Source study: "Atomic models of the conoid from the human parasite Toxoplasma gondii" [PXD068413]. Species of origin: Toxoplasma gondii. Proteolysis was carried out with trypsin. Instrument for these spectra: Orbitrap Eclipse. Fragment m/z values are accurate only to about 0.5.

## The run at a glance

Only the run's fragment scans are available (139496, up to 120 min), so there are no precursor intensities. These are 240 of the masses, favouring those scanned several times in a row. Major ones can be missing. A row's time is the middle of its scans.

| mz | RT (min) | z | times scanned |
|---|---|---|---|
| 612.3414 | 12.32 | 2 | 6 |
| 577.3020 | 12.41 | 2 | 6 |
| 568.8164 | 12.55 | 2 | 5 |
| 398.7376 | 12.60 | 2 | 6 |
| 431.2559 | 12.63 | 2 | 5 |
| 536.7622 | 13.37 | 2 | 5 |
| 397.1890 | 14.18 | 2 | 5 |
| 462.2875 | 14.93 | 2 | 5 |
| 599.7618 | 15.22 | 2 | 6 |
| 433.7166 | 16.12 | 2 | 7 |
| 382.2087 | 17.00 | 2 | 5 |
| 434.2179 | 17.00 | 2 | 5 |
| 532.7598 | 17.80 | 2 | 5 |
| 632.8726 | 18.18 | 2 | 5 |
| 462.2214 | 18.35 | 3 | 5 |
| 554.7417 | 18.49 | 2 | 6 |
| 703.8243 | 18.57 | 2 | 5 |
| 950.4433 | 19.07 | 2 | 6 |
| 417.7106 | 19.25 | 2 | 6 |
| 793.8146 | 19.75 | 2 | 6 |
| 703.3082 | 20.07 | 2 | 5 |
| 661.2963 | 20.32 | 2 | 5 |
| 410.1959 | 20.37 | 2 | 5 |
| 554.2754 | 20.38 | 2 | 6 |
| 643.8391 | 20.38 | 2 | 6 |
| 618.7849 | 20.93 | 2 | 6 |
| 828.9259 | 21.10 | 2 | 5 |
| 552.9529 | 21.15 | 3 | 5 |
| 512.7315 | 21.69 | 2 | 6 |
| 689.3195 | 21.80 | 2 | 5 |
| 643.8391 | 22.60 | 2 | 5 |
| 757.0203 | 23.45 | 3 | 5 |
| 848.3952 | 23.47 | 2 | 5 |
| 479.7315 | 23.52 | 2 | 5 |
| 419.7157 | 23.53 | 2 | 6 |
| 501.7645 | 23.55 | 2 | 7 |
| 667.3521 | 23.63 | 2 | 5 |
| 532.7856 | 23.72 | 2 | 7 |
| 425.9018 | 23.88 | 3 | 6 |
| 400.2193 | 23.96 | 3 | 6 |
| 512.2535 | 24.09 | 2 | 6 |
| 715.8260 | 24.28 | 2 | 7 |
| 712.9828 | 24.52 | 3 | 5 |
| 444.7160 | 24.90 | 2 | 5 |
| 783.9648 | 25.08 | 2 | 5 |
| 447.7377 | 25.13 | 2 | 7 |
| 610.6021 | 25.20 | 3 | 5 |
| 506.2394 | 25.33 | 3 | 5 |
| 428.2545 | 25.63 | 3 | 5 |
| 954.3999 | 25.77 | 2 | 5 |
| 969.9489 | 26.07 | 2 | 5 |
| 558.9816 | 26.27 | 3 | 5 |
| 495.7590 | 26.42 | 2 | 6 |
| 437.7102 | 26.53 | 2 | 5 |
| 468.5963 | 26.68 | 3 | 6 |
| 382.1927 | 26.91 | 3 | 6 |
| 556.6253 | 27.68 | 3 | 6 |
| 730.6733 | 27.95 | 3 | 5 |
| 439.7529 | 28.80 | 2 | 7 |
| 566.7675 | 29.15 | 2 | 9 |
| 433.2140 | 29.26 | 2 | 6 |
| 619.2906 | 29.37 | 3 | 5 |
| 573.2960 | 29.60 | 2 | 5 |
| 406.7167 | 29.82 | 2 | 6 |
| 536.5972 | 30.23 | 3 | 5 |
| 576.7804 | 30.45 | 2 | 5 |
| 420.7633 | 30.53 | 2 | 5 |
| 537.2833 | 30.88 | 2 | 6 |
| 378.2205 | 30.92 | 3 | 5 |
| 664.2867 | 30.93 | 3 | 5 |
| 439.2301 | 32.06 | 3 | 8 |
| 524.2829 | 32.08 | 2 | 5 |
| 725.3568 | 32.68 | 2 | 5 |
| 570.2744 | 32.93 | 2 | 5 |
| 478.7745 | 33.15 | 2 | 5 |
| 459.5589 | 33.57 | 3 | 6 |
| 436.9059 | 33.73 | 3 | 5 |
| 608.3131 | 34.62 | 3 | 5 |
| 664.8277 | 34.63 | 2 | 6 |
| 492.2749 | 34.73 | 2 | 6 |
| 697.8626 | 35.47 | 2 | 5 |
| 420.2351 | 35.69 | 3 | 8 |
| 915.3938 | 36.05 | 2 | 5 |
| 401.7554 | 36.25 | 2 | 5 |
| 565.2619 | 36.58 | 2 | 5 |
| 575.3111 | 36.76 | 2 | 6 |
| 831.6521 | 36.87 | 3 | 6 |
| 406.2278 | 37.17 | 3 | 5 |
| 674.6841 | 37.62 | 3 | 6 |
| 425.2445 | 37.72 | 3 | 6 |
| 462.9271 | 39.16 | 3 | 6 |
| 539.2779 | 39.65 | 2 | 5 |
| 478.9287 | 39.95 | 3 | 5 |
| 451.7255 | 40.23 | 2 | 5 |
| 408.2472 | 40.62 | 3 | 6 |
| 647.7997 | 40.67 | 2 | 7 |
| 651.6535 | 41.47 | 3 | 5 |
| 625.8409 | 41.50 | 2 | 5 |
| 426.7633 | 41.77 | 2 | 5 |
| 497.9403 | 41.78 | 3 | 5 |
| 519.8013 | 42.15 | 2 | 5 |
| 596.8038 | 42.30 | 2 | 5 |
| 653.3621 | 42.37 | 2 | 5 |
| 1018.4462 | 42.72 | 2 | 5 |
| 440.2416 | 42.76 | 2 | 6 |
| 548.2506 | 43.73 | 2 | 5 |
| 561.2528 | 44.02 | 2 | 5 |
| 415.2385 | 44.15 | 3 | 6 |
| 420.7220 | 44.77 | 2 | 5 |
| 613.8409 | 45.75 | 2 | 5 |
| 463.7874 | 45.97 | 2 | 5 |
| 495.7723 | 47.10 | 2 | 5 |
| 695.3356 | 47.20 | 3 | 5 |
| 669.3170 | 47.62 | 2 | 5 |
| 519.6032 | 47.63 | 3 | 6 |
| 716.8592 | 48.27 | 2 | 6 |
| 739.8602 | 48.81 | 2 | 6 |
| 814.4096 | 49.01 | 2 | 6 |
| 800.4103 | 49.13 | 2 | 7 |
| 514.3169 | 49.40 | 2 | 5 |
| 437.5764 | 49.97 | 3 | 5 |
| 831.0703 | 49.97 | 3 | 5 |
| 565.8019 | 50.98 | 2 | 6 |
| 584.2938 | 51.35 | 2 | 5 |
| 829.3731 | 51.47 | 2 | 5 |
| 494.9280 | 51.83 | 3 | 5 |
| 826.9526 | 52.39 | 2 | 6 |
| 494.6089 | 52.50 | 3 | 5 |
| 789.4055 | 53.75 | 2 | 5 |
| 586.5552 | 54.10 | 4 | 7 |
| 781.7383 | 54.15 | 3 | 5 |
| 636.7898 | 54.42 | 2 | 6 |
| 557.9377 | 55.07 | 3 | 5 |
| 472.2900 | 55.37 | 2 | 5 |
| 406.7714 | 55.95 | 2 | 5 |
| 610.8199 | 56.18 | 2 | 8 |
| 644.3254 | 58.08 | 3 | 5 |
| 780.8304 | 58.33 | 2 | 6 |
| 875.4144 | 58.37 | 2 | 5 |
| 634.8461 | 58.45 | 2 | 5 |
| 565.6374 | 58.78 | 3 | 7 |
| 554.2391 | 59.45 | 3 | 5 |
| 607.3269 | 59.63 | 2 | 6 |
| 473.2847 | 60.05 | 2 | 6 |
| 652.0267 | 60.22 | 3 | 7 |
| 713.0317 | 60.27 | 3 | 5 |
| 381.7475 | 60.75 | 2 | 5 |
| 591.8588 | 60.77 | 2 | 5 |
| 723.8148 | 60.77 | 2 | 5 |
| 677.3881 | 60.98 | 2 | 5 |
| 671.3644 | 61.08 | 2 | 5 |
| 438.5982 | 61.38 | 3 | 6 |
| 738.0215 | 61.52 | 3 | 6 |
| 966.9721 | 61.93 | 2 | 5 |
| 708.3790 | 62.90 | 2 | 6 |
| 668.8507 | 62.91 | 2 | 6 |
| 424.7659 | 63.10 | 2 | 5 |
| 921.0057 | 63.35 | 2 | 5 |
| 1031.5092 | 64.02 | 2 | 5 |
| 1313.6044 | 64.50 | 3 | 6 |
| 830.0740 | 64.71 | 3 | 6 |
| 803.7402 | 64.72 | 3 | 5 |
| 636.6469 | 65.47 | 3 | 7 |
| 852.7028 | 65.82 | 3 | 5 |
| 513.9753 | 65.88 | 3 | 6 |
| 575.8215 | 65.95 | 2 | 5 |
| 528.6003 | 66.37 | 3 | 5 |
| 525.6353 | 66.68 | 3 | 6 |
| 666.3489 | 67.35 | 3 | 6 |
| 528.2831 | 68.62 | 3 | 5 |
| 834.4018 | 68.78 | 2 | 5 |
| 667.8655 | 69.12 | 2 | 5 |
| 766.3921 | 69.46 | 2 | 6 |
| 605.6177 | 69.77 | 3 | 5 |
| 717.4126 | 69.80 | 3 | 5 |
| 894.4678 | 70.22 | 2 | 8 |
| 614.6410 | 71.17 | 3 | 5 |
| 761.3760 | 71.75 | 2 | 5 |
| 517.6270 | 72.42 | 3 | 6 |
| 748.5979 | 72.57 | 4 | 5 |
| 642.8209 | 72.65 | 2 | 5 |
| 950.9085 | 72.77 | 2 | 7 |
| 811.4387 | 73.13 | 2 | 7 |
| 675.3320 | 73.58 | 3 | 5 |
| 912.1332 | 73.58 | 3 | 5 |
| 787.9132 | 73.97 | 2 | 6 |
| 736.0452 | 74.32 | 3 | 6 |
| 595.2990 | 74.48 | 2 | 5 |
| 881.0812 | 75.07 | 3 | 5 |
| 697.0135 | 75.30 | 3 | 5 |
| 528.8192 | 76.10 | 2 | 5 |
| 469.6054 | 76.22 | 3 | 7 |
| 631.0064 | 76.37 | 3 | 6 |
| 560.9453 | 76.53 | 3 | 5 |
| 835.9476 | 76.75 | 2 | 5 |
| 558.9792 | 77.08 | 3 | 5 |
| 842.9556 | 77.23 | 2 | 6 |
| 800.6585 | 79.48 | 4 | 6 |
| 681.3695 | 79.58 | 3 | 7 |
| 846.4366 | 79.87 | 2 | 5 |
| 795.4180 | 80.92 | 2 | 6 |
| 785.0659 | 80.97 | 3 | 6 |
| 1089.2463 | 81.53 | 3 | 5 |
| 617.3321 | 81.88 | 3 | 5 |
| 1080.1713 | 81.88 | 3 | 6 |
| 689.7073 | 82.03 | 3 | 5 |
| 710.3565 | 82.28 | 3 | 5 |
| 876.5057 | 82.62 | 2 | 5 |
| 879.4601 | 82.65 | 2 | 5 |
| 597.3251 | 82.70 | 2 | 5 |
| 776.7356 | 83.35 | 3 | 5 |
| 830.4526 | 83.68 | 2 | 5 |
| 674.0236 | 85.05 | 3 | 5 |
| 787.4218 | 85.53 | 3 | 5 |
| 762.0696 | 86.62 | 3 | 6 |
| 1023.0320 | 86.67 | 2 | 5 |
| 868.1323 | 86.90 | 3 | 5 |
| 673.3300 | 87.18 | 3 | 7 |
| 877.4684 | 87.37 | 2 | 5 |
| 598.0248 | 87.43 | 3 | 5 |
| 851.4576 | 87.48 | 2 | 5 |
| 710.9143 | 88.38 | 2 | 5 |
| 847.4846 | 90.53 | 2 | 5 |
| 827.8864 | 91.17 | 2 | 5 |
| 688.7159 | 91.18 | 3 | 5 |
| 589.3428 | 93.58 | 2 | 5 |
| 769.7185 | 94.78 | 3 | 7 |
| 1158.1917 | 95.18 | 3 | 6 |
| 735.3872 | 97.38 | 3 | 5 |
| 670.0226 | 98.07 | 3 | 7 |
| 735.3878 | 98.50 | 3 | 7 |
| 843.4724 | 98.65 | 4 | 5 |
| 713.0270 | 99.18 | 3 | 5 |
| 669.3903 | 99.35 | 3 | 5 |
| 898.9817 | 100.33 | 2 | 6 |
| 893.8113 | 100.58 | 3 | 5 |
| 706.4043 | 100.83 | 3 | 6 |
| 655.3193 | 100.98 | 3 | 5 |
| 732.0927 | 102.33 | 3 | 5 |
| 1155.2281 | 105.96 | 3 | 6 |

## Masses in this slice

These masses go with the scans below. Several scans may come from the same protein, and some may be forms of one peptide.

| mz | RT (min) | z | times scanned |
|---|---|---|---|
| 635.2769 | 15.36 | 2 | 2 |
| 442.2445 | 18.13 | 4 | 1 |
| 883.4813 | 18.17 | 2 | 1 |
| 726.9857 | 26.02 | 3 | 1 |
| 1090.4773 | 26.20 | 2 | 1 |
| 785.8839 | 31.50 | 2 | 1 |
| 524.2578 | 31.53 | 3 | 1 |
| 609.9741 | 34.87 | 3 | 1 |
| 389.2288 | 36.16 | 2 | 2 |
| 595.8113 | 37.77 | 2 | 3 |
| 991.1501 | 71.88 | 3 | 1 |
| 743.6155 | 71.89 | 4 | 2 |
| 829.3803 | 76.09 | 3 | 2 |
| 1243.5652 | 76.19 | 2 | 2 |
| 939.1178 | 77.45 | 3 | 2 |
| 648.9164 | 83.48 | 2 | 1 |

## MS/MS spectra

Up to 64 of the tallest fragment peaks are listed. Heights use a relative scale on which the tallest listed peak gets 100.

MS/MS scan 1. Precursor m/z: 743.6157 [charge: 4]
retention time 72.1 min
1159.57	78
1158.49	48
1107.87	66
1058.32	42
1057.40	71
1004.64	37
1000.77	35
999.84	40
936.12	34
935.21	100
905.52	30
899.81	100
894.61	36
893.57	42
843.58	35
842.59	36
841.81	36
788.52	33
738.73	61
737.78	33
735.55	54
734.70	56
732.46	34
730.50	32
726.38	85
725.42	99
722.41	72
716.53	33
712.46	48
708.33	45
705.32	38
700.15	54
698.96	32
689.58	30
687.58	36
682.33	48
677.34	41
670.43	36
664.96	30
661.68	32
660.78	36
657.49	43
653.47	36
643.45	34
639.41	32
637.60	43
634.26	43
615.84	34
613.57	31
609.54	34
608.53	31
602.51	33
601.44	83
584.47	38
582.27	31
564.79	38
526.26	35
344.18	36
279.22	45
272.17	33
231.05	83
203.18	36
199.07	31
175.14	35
Peak assignments: 899.81 [y16^2+], 935.21 [y17^2+], 231.05 [b2], 1159.57 [y10], 1057.40 [y19^2+], 1107.87 [y20^2+], 1158.49 [y21^2+], 999.84 [y18^2+], 203.18 [a2], 344.18 [b3], 841.81 [y15^2+], 175.14 [y1]
Top candidate: TEIAELTTDEADSGELHSLGEEELVKR - 0.90
Protein: Uncharacterized protein (TGRH88_043540, A0A7J6JZU3)

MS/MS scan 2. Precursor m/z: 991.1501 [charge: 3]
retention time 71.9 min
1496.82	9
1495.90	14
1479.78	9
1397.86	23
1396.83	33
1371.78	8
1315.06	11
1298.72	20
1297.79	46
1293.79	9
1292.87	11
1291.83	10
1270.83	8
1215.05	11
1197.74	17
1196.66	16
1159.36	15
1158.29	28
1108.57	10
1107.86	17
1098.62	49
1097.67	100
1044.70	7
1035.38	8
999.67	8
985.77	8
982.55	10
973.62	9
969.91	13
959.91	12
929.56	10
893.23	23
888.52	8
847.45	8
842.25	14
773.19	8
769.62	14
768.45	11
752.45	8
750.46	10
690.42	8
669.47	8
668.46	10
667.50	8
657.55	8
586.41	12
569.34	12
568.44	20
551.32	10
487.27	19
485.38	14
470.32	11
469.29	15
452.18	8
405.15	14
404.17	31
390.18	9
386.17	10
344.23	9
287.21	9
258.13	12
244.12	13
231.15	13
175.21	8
Same neutral mass as scan 1, in a different charge state and at about the same time. The peaks in common include scan 1's b2, b3, y1, y15^2+, y18^2+, y20^2+ and y21^2+.
Peak assignments: 1158.29 [y21^2+], 1107.86 [y20^2+], 842.25 [y15^2+], 231.15 [b2], 1315.06 [y24^2+], 1215.05 [y22^2+], 344.23 [b3], 999.67 [y18^2+], 175.21 [y1], 1035.38 [b20^2+], 452.18 [y7^2+]
Top candidate: TEIAELTTDEADSGELHSLGEEELVKR - 0.99
Protein: Uncharacterized protein (TGRH88_043540, A0A7J6JZU3)

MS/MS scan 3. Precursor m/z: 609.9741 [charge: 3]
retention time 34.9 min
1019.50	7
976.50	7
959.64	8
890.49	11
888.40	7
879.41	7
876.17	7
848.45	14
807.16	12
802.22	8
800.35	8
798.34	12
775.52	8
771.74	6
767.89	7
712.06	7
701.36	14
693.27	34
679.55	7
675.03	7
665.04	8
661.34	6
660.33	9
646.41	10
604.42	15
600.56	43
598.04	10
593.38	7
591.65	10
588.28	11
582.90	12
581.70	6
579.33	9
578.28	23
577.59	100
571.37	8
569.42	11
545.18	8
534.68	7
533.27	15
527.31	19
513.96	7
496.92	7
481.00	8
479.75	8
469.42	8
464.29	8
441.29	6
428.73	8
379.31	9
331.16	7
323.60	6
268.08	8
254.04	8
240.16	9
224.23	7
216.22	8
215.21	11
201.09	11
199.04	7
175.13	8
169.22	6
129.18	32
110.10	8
Peak assignments: 693.27 [y11^2+], 527.31 [b9^2+], 533.27 [y4], 807.16 [y13^2+], 582.90 [b10-H2O^2+], 890.49 [y7], 646.41 [y5], 591.65 [b10^2+], 175.13 [y1], 110.10 [imm(H)], 775.52 [y6], 1019.50 [y8], 199.04 [b2-NH3]
Top candidate: SKEVHDLEDELEKTR - 0.99
Protein: Uncharacterized protein (TGRH88_043540, A0A7J6JZU3)

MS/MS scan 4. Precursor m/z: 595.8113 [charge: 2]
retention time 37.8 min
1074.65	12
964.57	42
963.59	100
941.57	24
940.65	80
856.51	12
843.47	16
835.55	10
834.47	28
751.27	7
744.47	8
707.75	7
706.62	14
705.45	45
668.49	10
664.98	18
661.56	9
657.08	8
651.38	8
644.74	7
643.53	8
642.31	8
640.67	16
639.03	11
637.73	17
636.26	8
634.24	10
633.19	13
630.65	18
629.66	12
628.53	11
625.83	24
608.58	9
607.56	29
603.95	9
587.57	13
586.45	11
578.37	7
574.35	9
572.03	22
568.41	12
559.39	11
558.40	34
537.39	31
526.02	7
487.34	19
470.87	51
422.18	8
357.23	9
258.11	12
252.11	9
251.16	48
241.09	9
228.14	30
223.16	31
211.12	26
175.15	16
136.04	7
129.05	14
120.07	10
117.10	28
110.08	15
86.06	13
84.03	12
Peak assignments: 963.59 [y8], 705.45 [y6], 964.57 [y8 iso1], 558.40 [y5], 537.39 [y9-H2O^2+], 228.14 [b2], 834.47 [y7], 211.12 [b2-NH3], 487.34 [y4], 175.15 [y1], 706.62 [y6 iso1], 86.06 [imm(L/I)], 633.19 [b5], 559.39 [y5 iso1], 120.07 [imm(F)], 835.55 [y7 iso1], 357.23 [b3]
Top candidate: VQEEFAAQIR - 0.99
Protein: Uncharacterized protein (TGRH88_043540, A0A7J6JZU3)

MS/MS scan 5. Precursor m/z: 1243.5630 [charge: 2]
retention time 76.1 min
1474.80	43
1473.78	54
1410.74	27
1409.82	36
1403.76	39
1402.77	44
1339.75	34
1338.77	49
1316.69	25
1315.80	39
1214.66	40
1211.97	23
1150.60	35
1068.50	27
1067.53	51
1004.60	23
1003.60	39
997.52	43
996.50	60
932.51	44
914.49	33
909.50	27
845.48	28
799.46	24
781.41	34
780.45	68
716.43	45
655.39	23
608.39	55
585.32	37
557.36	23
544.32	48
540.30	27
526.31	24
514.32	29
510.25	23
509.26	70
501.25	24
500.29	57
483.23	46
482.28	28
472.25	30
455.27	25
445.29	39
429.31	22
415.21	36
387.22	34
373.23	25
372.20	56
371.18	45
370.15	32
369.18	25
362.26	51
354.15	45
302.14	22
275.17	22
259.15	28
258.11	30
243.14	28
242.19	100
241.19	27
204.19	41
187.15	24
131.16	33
Peak assignments: 242.19 [b2], 509.26 [y5], 780.45 [y8], 996.50 [y10], 500.29 [b4], 608.39 [y6], 1473.78 [y15], 362.26 [y4], 1067.53 [y11], 483.23 [b4-NH3], 371.18 [b3], 1402.77 [y14], 1474.80 [y15 iso1], 997.52 [y10 iso1], 204.19 [y2], 1214.66 [y12], 1315.80 [y13], 1403.76 [y14 iso1], 781.41 [y8 iso1], 914.49 [b8], 472.25 [a4], 482.28 [b4-H2O], 909.50 [y9], 1068.50 [y11 iso1], 1316.69 [y13 iso1], 799.46 [b7], 187.15 [y2-NH3], 501.25 [b4 iso1], 510.25 [y5 iso1], 275.17 [y3]
Top candidate: LQEELGEDVASTFASEGDVM[Oxidation]SAGK - 0.99
Protein: Uncharacterized protein (TGRH88_043540, A0A7J6JZU3)

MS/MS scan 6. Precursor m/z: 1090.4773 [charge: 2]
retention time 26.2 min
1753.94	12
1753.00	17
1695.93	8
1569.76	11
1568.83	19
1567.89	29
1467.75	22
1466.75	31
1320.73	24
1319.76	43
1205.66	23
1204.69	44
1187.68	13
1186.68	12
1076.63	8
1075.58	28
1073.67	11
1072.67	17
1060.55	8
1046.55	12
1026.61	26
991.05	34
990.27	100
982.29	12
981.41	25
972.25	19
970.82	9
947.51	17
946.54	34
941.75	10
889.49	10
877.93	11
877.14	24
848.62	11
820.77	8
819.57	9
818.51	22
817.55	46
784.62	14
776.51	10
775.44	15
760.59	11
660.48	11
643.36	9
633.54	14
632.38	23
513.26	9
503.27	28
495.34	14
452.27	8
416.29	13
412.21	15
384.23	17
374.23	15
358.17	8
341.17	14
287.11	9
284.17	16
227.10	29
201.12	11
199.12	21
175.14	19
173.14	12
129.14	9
Peak assignments: 990.27 [y18^2+], 817.55 [y7], 1204.69 [y10], 1319.76 [y11], 946.54 [y8], 1466.75 [y12], 1567.89 [y13], 1075.58 [y9], 503.27 [y4], 877.14 [y16^2+], 1320.73 [y11 iso1], 632.38 [y5], 1205.66 [y10 iso1], 1467.75 [y12 iso1], 818.51 [y7 iso1], 1568.83 [y13 iso1], 175.14 [y1], 947.51 [y8 iso1], 1753.00 [y16], 775.44 [y13-H2O^2+], 374.23 [y3], 784.62 [y13^2+], 1187.68 [y10-NH3], 1753.94 [y16 iso1], 173.14 [a2], 1186.68 [y10-H2O], 201.12 [b2], 848.62 [y15^2+], 760.59 [y6], 660.48 [y11^2+], 941.75 [y17^2+], 513.26 [a6], 1695.93 [y15]
Top candidate: AEPEGGATFDEEEGKEEQAR picked at isotope +1 - 0.99
Protein: Uncharacterized protein (TGRH88_043540, A0A7J6JZU3)

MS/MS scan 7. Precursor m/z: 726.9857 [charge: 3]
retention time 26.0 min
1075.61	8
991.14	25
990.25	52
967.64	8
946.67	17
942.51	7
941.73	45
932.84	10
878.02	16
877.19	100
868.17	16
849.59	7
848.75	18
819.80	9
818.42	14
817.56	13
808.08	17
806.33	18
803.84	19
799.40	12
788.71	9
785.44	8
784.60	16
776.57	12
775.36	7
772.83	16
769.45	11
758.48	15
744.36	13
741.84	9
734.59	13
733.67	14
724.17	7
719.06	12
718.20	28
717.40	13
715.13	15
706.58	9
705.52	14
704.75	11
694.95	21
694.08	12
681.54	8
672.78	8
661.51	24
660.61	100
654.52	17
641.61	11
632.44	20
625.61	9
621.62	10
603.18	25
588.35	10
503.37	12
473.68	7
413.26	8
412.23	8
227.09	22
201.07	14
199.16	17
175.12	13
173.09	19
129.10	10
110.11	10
Peak assignments: 660.61 [y11^2+ or y18^3+], 877.19 [y16^2+], 990.25 [y18^2+], 941.73 [y17^2+], 603.18 [y10^2+], 632.44 [y5], 173.09 [a2], 848.75 [y15^2+], 784.60 [y13^2+], 733.67 [y12^2+], 201.07 [b2], 817.56 [y7], 175.12 [y1], 799.40 [y7-H2O], 503.37 [y4], 819.80 [y14^2+], 1075.61 [y9], 672.78 [b13-H2O^2+], 967.64 [b18^2+], 473.68 [y8^2+], 775.36 [y13-H2O^2+]
Top candidate: AEPEGGATFDEEEGKEEQAR - 0.99
Protein: Uncharacterized protein (TGRH88_043540, A0A7J6JZU3)

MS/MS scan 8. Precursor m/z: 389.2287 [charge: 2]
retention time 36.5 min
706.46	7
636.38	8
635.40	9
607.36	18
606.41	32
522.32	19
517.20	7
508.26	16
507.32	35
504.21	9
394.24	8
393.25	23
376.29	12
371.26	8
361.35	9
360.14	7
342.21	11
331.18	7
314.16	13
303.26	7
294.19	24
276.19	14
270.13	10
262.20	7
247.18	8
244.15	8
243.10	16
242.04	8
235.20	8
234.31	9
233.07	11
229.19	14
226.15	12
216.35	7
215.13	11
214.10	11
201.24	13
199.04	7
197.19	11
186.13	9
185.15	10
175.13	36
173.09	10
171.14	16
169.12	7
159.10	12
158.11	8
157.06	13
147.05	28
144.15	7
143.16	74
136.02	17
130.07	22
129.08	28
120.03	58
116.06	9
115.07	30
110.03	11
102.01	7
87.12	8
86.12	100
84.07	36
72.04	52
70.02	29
Peak assignments: 86.12 [imm(L/I)], 143.16 [b2], 120.03 [imm(F)], 72.04 [imm(V)], 115.07 [a2], 147.05 [y1], 129.08 [y1-H2O], 294.19 [y2], 393.25 [y3], 522.32 [y4], 276.19 [y2-H2O], 635.40 [y5], 394.24 [y3 iso1], 706.46 [y6]
Top candidate: AALEVFK - 0.99
Protein: GCN1, putative (TGME49_231480, S8GK91)

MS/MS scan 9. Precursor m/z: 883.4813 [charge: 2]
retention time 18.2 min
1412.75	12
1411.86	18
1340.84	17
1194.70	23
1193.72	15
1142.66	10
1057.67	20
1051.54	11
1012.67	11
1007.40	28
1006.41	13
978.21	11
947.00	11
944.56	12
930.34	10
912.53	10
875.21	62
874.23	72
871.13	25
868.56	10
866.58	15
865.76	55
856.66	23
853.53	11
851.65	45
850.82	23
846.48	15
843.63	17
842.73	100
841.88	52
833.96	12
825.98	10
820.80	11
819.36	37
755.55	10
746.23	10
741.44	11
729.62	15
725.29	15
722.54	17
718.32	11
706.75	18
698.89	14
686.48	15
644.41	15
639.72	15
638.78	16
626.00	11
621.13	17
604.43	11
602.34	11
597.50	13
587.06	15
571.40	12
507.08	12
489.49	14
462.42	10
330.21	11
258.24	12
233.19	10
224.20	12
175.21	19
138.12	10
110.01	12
Peak assignments: 874.23 [precursor-H2O^2+], 819.36 [y14^2+], 1194.70 [y10-H2O], 175.21 [y1], 1411.86 [y12], 706.75 [y12^2+], 1340.84 [y11], 597.50 [a6], 110.01 [imm(H)], 1412.75 [y12 iso1], 571.40 [y9^2+], 507.08 [y8^2+], 224.20 [b2-H2O], 1012.67 [y8]
Top candidate: QLLAQAESEKEHVKR - 0.95
Protein: Uncharacterized protein (TGRH88_043540, A0A7J6JZU3)

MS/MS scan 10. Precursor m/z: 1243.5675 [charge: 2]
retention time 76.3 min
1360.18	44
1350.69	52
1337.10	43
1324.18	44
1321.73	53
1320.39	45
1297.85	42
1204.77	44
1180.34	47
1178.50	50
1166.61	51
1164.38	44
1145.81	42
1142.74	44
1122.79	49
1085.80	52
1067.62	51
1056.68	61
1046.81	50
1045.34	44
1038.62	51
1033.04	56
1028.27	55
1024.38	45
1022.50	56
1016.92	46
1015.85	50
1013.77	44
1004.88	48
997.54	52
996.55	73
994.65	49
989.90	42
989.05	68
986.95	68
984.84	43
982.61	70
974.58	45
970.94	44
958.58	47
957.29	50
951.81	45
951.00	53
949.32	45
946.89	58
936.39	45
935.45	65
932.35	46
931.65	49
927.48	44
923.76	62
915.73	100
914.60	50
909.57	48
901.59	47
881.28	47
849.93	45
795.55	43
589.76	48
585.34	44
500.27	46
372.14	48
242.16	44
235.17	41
Same precursor as scan 5 and at about the same time. Shared peaks include that scan's b2, b4, b8, y9, y10 and y11.
Peak assignments: 996.55 [y10], 997.54 [y10 iso1], 1067.62 [y11], 914.60 [b8], 909.57 [y9], 500.27 [b4], 1013.77 [b9], 242.16 [b2]
Top candidate: LQEELGEDVASTFASEGDVM[Oxidation]SAGK - 0.90
Protein: Uncharacterized protein (TGRH88_043540, A0A7J6JZU3)

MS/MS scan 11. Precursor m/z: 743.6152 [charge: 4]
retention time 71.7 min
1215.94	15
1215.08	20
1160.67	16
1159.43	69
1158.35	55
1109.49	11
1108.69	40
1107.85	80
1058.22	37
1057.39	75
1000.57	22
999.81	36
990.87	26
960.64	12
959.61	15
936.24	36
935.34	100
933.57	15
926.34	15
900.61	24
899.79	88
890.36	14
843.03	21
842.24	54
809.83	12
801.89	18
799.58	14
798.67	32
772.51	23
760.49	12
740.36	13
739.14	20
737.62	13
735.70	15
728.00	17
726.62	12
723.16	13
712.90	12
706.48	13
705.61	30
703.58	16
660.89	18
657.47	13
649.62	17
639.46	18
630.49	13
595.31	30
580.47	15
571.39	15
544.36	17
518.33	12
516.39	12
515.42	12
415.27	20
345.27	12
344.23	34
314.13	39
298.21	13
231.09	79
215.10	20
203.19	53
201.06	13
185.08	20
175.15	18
Same precursor as scan 1 and at about the same time. The peaks in common include that scan's y10, y15^2+, y16^2+, y17^2+, y18^2+, y19^2+, y20^2+ and y21^2+.
Peak assignments: 935.34 [y17^2+], 899.79 [y16^2+], 1107.85 [y20^2+], 231.09 [b2], 1057.39 [y19^2+], 1159.43 [y10], 1158.35 [y21^2+], 842.24 [y15^2+], 203.19 [a2], 999.81 [y18^2+], 344.23 [b3], 798.67 [y14^2+], 705.61 [y12^2+], 1215.08 [y22^2+], 415.27 [b4], 175.15 [y1], 544.36 [b5], 580.47 [y10^2+], 959.61 [y8], 657.47 [b6], 515.42 [y4]
Top candidate: TEIAELTTDEADSGELHSLGEEELVKR - 0.99
Protein: Uncharacterized protein (TGRH88_043540, A0A7J6JZU3)

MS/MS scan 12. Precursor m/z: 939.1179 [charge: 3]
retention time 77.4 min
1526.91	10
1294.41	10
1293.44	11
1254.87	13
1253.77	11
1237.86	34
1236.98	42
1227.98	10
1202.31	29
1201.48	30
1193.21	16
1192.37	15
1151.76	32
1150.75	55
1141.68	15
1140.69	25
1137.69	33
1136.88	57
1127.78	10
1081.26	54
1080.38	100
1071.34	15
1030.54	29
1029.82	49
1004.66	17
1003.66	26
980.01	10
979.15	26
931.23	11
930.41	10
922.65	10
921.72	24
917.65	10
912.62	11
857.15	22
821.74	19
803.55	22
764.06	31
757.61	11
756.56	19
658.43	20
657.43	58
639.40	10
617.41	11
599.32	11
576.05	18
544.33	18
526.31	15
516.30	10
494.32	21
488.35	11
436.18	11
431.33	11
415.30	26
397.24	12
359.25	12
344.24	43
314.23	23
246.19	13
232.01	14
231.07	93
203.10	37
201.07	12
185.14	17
Relative to scan 2, this peptide measures about 156.10 Da lighter. The peaks in common include scan 2's b2 and b3. Moved by the same mass, divided by the ion's charge: that scan's y15^2+ to 764.06 (y14^2+ here), y18^2+ to 921.72 (y17^2+ here), y20^2+ to 1029.82 (y19^2+ here), y21^2+ to 1080.38 (y20^2+ here), y22^2+ to 1136.88 (y21^2+ here).
Peak assignments: 1080.38 [y20^2+], 231.07 [b2], 657.43 [b6], 1136.88 [y21^2+], 1029.82 [y19^2+], 344.24 [b3], 1236.98 [y23^2+], 203.10 [a2], 764.06 [y14^2+], 1201.48 [y22^2+], 415.30 [b4], 979.15 [y18^2+], 1003.66 [y9], 1140.69 [y10], 921.72 [y17^2+], 857.15 [y16^2+], 803.55 [y7], 658.43 [b6 iso1], 821.74 [y15^2+], 544.33 [b5], 1004.66 [y9 iso1], 526.31 [b5-H2O], 1192.37 [y22-H2O^2+], 1141.68 [y10 iso1], 246.19 [y2], 397.24 [b4-H2O], 359.25 [y3], 1293.44 [y24^2+], 1253.77 [y11], 488.35 [y4], 912.62 [y17-H2O^2+], 617.41 [y5], 639.40 [b6-H2O], 1526.91 [y14], 1127.78 [y21-H2O^2+], 516.30 [a5]
Top candidate: TEIAELTTDEADSGELHSLGEEELVK - 0.99
Protein: Uncharacterized protein (TGRH88_043540, A0A7J6JZU3)

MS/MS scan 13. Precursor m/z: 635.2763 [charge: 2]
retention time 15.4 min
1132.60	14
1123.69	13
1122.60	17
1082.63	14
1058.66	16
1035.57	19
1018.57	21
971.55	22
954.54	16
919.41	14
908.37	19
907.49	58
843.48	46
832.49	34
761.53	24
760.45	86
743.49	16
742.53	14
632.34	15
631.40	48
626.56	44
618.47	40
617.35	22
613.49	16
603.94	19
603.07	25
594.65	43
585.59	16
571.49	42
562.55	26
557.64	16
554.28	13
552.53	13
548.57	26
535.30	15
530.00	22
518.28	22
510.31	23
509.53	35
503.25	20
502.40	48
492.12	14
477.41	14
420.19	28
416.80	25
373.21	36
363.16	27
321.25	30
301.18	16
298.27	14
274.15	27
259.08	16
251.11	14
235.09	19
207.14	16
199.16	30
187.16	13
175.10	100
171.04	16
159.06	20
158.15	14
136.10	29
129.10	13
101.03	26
Peak assignments: 175.10 [y1], 760.45 [y6], 907.49 [y7], 502.40 [y4], 631.40 [y5], 626.56 [precursor-H2O^2+], 373.21 [y3], 274.15 [y2], 363.16 [b3], 761.53 [y6 iso1], 518.28 [y8^2+], 503.25 [y4 iso1], 908.37 [y7 iso1], 235.09 [b2], 1035.57 [y8], 1122.60 [y9], 207.14 [a2], 632.34 [y5 iso1], 492.12 [b4-H2O], 158.15 [y1-NH3], 1123.69 [y9 iso1]
Top candidate: M[Oxidation]SQM[Oxidation]EEEVVR - 0.99
Protein: Uncharacterized protein (TGRH88_043540, A0A7J6JZU3)

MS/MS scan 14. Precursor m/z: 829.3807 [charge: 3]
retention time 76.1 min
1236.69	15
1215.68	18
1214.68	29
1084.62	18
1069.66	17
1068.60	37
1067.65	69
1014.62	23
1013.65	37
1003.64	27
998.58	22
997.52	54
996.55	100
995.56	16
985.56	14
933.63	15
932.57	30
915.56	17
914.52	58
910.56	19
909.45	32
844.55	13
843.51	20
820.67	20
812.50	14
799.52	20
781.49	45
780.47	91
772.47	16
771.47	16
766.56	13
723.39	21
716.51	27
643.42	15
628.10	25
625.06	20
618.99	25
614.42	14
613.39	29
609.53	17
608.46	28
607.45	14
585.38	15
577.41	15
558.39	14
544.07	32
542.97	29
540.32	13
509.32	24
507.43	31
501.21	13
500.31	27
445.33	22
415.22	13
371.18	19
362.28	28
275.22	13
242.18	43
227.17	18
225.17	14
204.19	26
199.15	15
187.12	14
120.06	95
The same neutral mass as scan 10, in a different charge state and at about the same time. The peaks in common include that scan's b2, b4, b8, b9, y9, y10 and y11.
Peak assignments: 996.55 [y10], 120.06 [imm(F)], 780.47 [y8], 1067.65 [y11], 914.52 [b8], 997.52 [y10 iso1], 781.49 [y8 iso1], 242.18 [b2], 1068.60 [y11 iso1], 1013.65 [b9], 909.45 [y9], 507.43 [b9^2+], 1214.68 [y12], 613.39 [b5], 362.28 [y4], 608.46 [y6], 500.31 [b4], 204.19 [y2], 628.10 [b12-H2O^2+], 509.32 [y5], 1014.62 [b9 iso1], 723.39 [y7], 799.52 [b7], 371.18 [b3], 910.56 [y9 iso1], 1215.68 [y12 iso1], 1084.62 [b10], 915.56 [b8 iso1], 771.47 [a7], 995.56 [b9-H2O], 585.38 [a5], 614.42 [b5 iso1], 275.22 [y3]
Top candidate: LQEELGEDVASTFASEGDVM[Oxidation]SAGK - 0.99
Protein: Uncharacterized protein (TGRH88_043540, A0A7J6JZU3)

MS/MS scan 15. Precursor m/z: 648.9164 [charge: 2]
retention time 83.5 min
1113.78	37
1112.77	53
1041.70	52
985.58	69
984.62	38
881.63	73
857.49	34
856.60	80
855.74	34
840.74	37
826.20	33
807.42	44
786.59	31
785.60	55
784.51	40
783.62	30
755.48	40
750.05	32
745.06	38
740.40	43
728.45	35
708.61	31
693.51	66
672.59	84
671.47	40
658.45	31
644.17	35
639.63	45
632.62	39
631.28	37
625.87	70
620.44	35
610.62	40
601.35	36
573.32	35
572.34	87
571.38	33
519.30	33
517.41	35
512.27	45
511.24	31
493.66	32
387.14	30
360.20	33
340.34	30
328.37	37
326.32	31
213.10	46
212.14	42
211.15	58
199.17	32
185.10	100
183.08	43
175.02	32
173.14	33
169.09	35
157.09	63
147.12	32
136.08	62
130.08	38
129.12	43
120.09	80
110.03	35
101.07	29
Peak assignments: 185.10 [b2], 672.59 [y6], 856.60 [y8], 157.09 [a2], 785.60 [y7], 1112.77 [y11], 1041.70 [y10], 512.27 [b6], 129.12 [y1-H2O], 984.62 [y9], 1113.78 [y11 iso1], 857.49 [y8 iso1], 147.12 [y1], 786.59 [y7 iso1]
Top candidate: IAAGQAISVLLLK - 0.99
Protein: GCN1, putative (TGME49_231480, S8GK91)

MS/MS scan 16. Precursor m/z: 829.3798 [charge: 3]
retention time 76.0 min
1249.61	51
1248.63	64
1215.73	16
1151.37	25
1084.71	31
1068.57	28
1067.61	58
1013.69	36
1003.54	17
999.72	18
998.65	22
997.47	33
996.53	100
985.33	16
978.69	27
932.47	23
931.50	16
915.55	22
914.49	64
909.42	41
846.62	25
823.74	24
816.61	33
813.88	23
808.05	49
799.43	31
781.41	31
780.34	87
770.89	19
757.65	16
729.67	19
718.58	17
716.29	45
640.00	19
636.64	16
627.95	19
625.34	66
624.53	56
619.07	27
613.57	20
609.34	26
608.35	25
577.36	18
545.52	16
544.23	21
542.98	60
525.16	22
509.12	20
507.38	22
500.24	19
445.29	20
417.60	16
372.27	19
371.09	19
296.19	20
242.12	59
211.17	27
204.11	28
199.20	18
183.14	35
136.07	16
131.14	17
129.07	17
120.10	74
The same precursor as scan 14 and at about the same time. Recurring here: scan 14's b10, y2, y5, y6, y8, y9, y10 and y11.
Peak assignments: 996.53 [y10], 780.34 [y8], 120.10 [imm(F)], 914.49 [b8], 242.12 [b2], 1067.61 [y11], 909.42 [y9], 1013.69 [b9], 997.47 [y10 iso1], 1084.71 [b10], 781.41 [y8 iso1], 799.43 [b7], 1068.57 [y11 iso1], 204.11 [y2], 608.35 [y6], 823.74 [precursor-H2O^3+], 915.55 [b8 iso1], 509.12 [y5], 613.57 [b5], 371.09 [b3], 627.95 [b12-H2O^2+], 500.24 [b4], 129.07 [y1-H2O]
Top candidate: LQEELGEDVASTFASEGDVM[Oxidation]SAGK - 0.99
Protein: Uncharacterized protein (TGRH88_043540, A0A7J6JZU3)

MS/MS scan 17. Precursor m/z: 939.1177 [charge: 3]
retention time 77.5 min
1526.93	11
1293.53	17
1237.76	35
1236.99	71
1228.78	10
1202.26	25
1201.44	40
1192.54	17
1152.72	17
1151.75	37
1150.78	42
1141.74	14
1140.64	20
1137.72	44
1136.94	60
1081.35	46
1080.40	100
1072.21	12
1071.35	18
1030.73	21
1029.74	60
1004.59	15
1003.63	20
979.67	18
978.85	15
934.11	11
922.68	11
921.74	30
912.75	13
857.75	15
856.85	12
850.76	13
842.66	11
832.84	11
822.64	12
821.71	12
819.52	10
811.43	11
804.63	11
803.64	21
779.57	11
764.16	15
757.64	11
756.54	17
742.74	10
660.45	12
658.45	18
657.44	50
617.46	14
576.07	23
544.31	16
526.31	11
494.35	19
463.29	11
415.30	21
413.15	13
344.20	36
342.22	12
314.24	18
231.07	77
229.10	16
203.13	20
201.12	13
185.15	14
Same precursor as scan 12 and at about the same time. Recurring here: that scan's y15^2+, y17^2+, y19^2+, y20^2+, y21^2+, y22^2+, y23^2+ and y24^2+.
Peak assignments: 1080.40 [y20^2+], 231.07 [b2], 1236.99 [y23^2+], 1029.74 [y19^2+], 1136.94 [y21^2+], 657.44 [b6], 1201.44 [y22^2+], 344.20 [b3], 921.74 [y17^2+], 415.30 [b4], 803.64 [y7], 203.13 [a2], 1003.63 [y9], 1140.64 [y10], 658.45 [b6 iso1], 1293.53 [y24^2+], 544.31 [b5], 764.16 [y14^2+], 1004.59 [y9 iso1], 1141.74 [y10 iso1], 617.46 [y5], 912.75 [y17-H2O^2+], 821.71 [y15^2+], 526.31 [b5-H2O], 804.63 [y7 iso1], 1526.93 [y14]
Top candidate: TEIAELTTDEADSGELHSLGEEELVK - 0.99
Protein: Uncharacterized protein (TGRH88_043540, A0A7J6JZU3)

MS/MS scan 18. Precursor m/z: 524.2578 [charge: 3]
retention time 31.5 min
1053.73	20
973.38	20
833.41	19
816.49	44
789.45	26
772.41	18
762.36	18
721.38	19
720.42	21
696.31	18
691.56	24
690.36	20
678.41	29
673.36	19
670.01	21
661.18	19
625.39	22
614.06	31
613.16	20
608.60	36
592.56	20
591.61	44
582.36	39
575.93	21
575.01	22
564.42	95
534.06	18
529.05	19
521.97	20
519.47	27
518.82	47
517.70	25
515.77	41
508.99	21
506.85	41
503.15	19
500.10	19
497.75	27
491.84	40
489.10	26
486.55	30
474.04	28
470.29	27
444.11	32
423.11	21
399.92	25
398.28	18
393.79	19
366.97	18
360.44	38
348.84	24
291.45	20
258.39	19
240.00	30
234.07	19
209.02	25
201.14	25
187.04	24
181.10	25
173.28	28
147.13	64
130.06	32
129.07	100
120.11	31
Against scan 3, the neutral mass is about 257.15 Da lighter. Shared peaks include that scan's b10^2+. Shifted by that mass, divided by the ion's charge: that scan's y8 to 762.36 (y6 here), y11^2+ to 564.42 (y9^2+ here).
Peak assignments: 129.07 [y1-H2O], 564.42 [y9^2+], 147.13 [y1], 591.61 [b10^2+], 444.11 [b4], 614.06 [y10^2+], 678.41 [y11^2+ or b6-H2O], 173.28 [b3^2+], 348.84 [b6^2+], 291.45 [b5^2+], 762.36 [y6], 696.31 [b6]
Top candidate: SKEVHDLEDELEK - 0.99
Protein: Uncharacterized protein (TGRH88_043540, A0A7J6JZU3)

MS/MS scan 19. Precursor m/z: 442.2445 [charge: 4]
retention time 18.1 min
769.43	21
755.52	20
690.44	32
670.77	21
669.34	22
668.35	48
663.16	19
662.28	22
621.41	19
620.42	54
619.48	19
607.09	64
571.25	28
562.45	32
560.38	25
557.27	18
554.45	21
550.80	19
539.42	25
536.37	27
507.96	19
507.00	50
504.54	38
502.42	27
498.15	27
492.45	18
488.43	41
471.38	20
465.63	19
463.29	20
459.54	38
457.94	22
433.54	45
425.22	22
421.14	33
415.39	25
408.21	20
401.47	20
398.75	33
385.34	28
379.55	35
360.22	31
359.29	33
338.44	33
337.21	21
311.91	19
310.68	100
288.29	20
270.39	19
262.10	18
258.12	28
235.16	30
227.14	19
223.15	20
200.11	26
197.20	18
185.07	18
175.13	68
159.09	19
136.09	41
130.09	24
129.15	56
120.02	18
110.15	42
Same neutral mass as scan 9, in a different charge state and at about the same time. The peaks in common include that scan's y1, y8^2+ and y9^2+.
Peak assignments: 175.13 [y1], 607.09 [y10^2+], 507.00 [y8^2+], 668.35 [y5], 110.15 [imm(H)], 421.14 [b8^2+], 338.44 [y8^3+], 571.25 [y9^2+], 536.37 [b5-H2O], 539.42 [y4], 669.34 [y5 iso1], 554.45 [b5], 337.21 [b3-H2O], 670.77 [y11^2+], 408.21 [b4-H2O], 463.29 [y7^2+], 270.39 [y4^2+]
Top candidate: QLLAQAESEKEHVKR - 0.99
Protein: Uncharacterized protein (TGRH88_043540, A0A7J6JZU3)

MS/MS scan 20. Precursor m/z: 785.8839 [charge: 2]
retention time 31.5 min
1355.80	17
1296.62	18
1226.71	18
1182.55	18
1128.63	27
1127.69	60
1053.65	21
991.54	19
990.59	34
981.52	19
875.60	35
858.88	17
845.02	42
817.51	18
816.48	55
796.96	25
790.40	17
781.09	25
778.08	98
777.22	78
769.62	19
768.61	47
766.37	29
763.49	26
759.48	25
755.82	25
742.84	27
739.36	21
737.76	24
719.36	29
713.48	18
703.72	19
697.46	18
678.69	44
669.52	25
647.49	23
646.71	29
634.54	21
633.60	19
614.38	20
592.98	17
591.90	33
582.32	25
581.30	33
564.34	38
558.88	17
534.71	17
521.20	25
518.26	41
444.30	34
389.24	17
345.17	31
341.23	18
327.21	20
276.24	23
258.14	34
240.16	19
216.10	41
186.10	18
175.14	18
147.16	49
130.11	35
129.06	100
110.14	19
Same neutral mass as scan 18, in a different charge state and at about the same time. Shared peaks include that scan's b4, b10^2+ and y1.
Peak assignments: 129.06 [y1-H2O], 777.22 [precursor-H2O^2+], 1127.69 [y9], 147.16 [y1], 678.69 [y11^2+], 518.26 [y4], 216.10 [b2], 564.34 [y9^2+ or b5-NH3], 875.60 [y7], 990.59 [y8], 444.30 [b4], 591.90 [b10^2+], 581.30 [b5], 345.17 [b3], 1128.63 [y9 iso1], 669.52 [y11-H2O^2+], 276.24 [y2], 1053.65 [b9], 327.21 [b3-H2O], 110.14 [imm(H)], 633.60 [y5], 991.54 [y8 iso1], 1226.71 [y10], 1182.55 [b10], 389.24 [y3], 1355.80 [y11]
Top candidate: SKEVHDLEDELEK - 0.99
Protein: Uncharacterized protein (TGRH88_043540, A0A7J6JZU3)

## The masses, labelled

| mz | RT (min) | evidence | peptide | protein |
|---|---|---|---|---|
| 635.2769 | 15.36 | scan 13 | M[Oxidation]SQM[Oxidation]EEEVVR | Uncharacterized protein (A0A7J6JZU3) |
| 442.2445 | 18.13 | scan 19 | QLLAQAESEKEHVKR | Uncharacterized protein (A0A7J6JZU3) |
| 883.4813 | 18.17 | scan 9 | QLLAQAESEKEHVKR | Uncharacterized protein (A0A7J6JZU3) |
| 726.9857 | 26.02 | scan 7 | AEPEGGATFDEEEGKEEQAR | Uncharacterized protein (A0A7J6JZU3) |
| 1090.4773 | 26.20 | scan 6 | AEPEGGATFDEEEGKEEQAR picked at isotope +1 | Uncharacterized protein (A0A7J6JZU3) |
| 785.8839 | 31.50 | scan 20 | SKEVHDLEDELEK | Uncharacterized protein (A0A7J6JZU3) |
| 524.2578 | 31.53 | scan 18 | SKEVHDLEDELEK | Uncharacterized protein (A0A7J6JZU3) |
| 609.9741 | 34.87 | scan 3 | SKEVHDLEDELEKTR | Uncharacterized protein (A0A7J6JZU3) |
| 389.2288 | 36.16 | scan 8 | AALEVFK | GCN1, putative (S8GK91) |
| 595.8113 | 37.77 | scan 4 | VQEEFAAQIR | Uncharacterized protein (A0A7J6JZU3) |
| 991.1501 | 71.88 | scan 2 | TEIAELTTDEADSGELHSLGEEELVKR | Uncharacterized protein (A0A7J6JZU3) |
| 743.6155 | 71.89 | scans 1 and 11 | TEIAELTTDEADSGELHSLGEEELVKR | Uncharacterized protein (A0A7J6JZU3) |
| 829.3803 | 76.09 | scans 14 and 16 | LQEELGEDVASTFASEGDVM[Oxidation]SAGK | Uncharacterized protein (A0A7J6JZU3) |
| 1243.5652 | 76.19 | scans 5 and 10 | LQEELGEDVASTFASEGDVM[Oxidation]SAGK | Uncharacterized protein (A0A7J6JZU3) |
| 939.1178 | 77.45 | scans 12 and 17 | TEIAELTTDEADSGELHSLGEEELVK | Uncharacterized protein (A0A7J6JZU3) |
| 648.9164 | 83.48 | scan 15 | IAAGQAISVLLLK | GCN1, putative (S8GK91) |

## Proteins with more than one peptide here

- Scans 1, 2, 3, 4, 5, 6, 7, 9, 10, 11, 12, 13, 14, 16, 17, 18, 19 and 20: 9 peptides of Uncharacterized protein (TGRH88_043540, A0A7J6JZU3). These scans cover residues 331-345, 347-356, 415-424, 487-510, 513-527 and 563-609 of its 681 residues.
- Scans 8 and 15: 2 peptides of GCN1, putative (TGME49_231480, S8GK91). These scans cover residues 3159-3171 and 3246-3252 of its 3416 residues.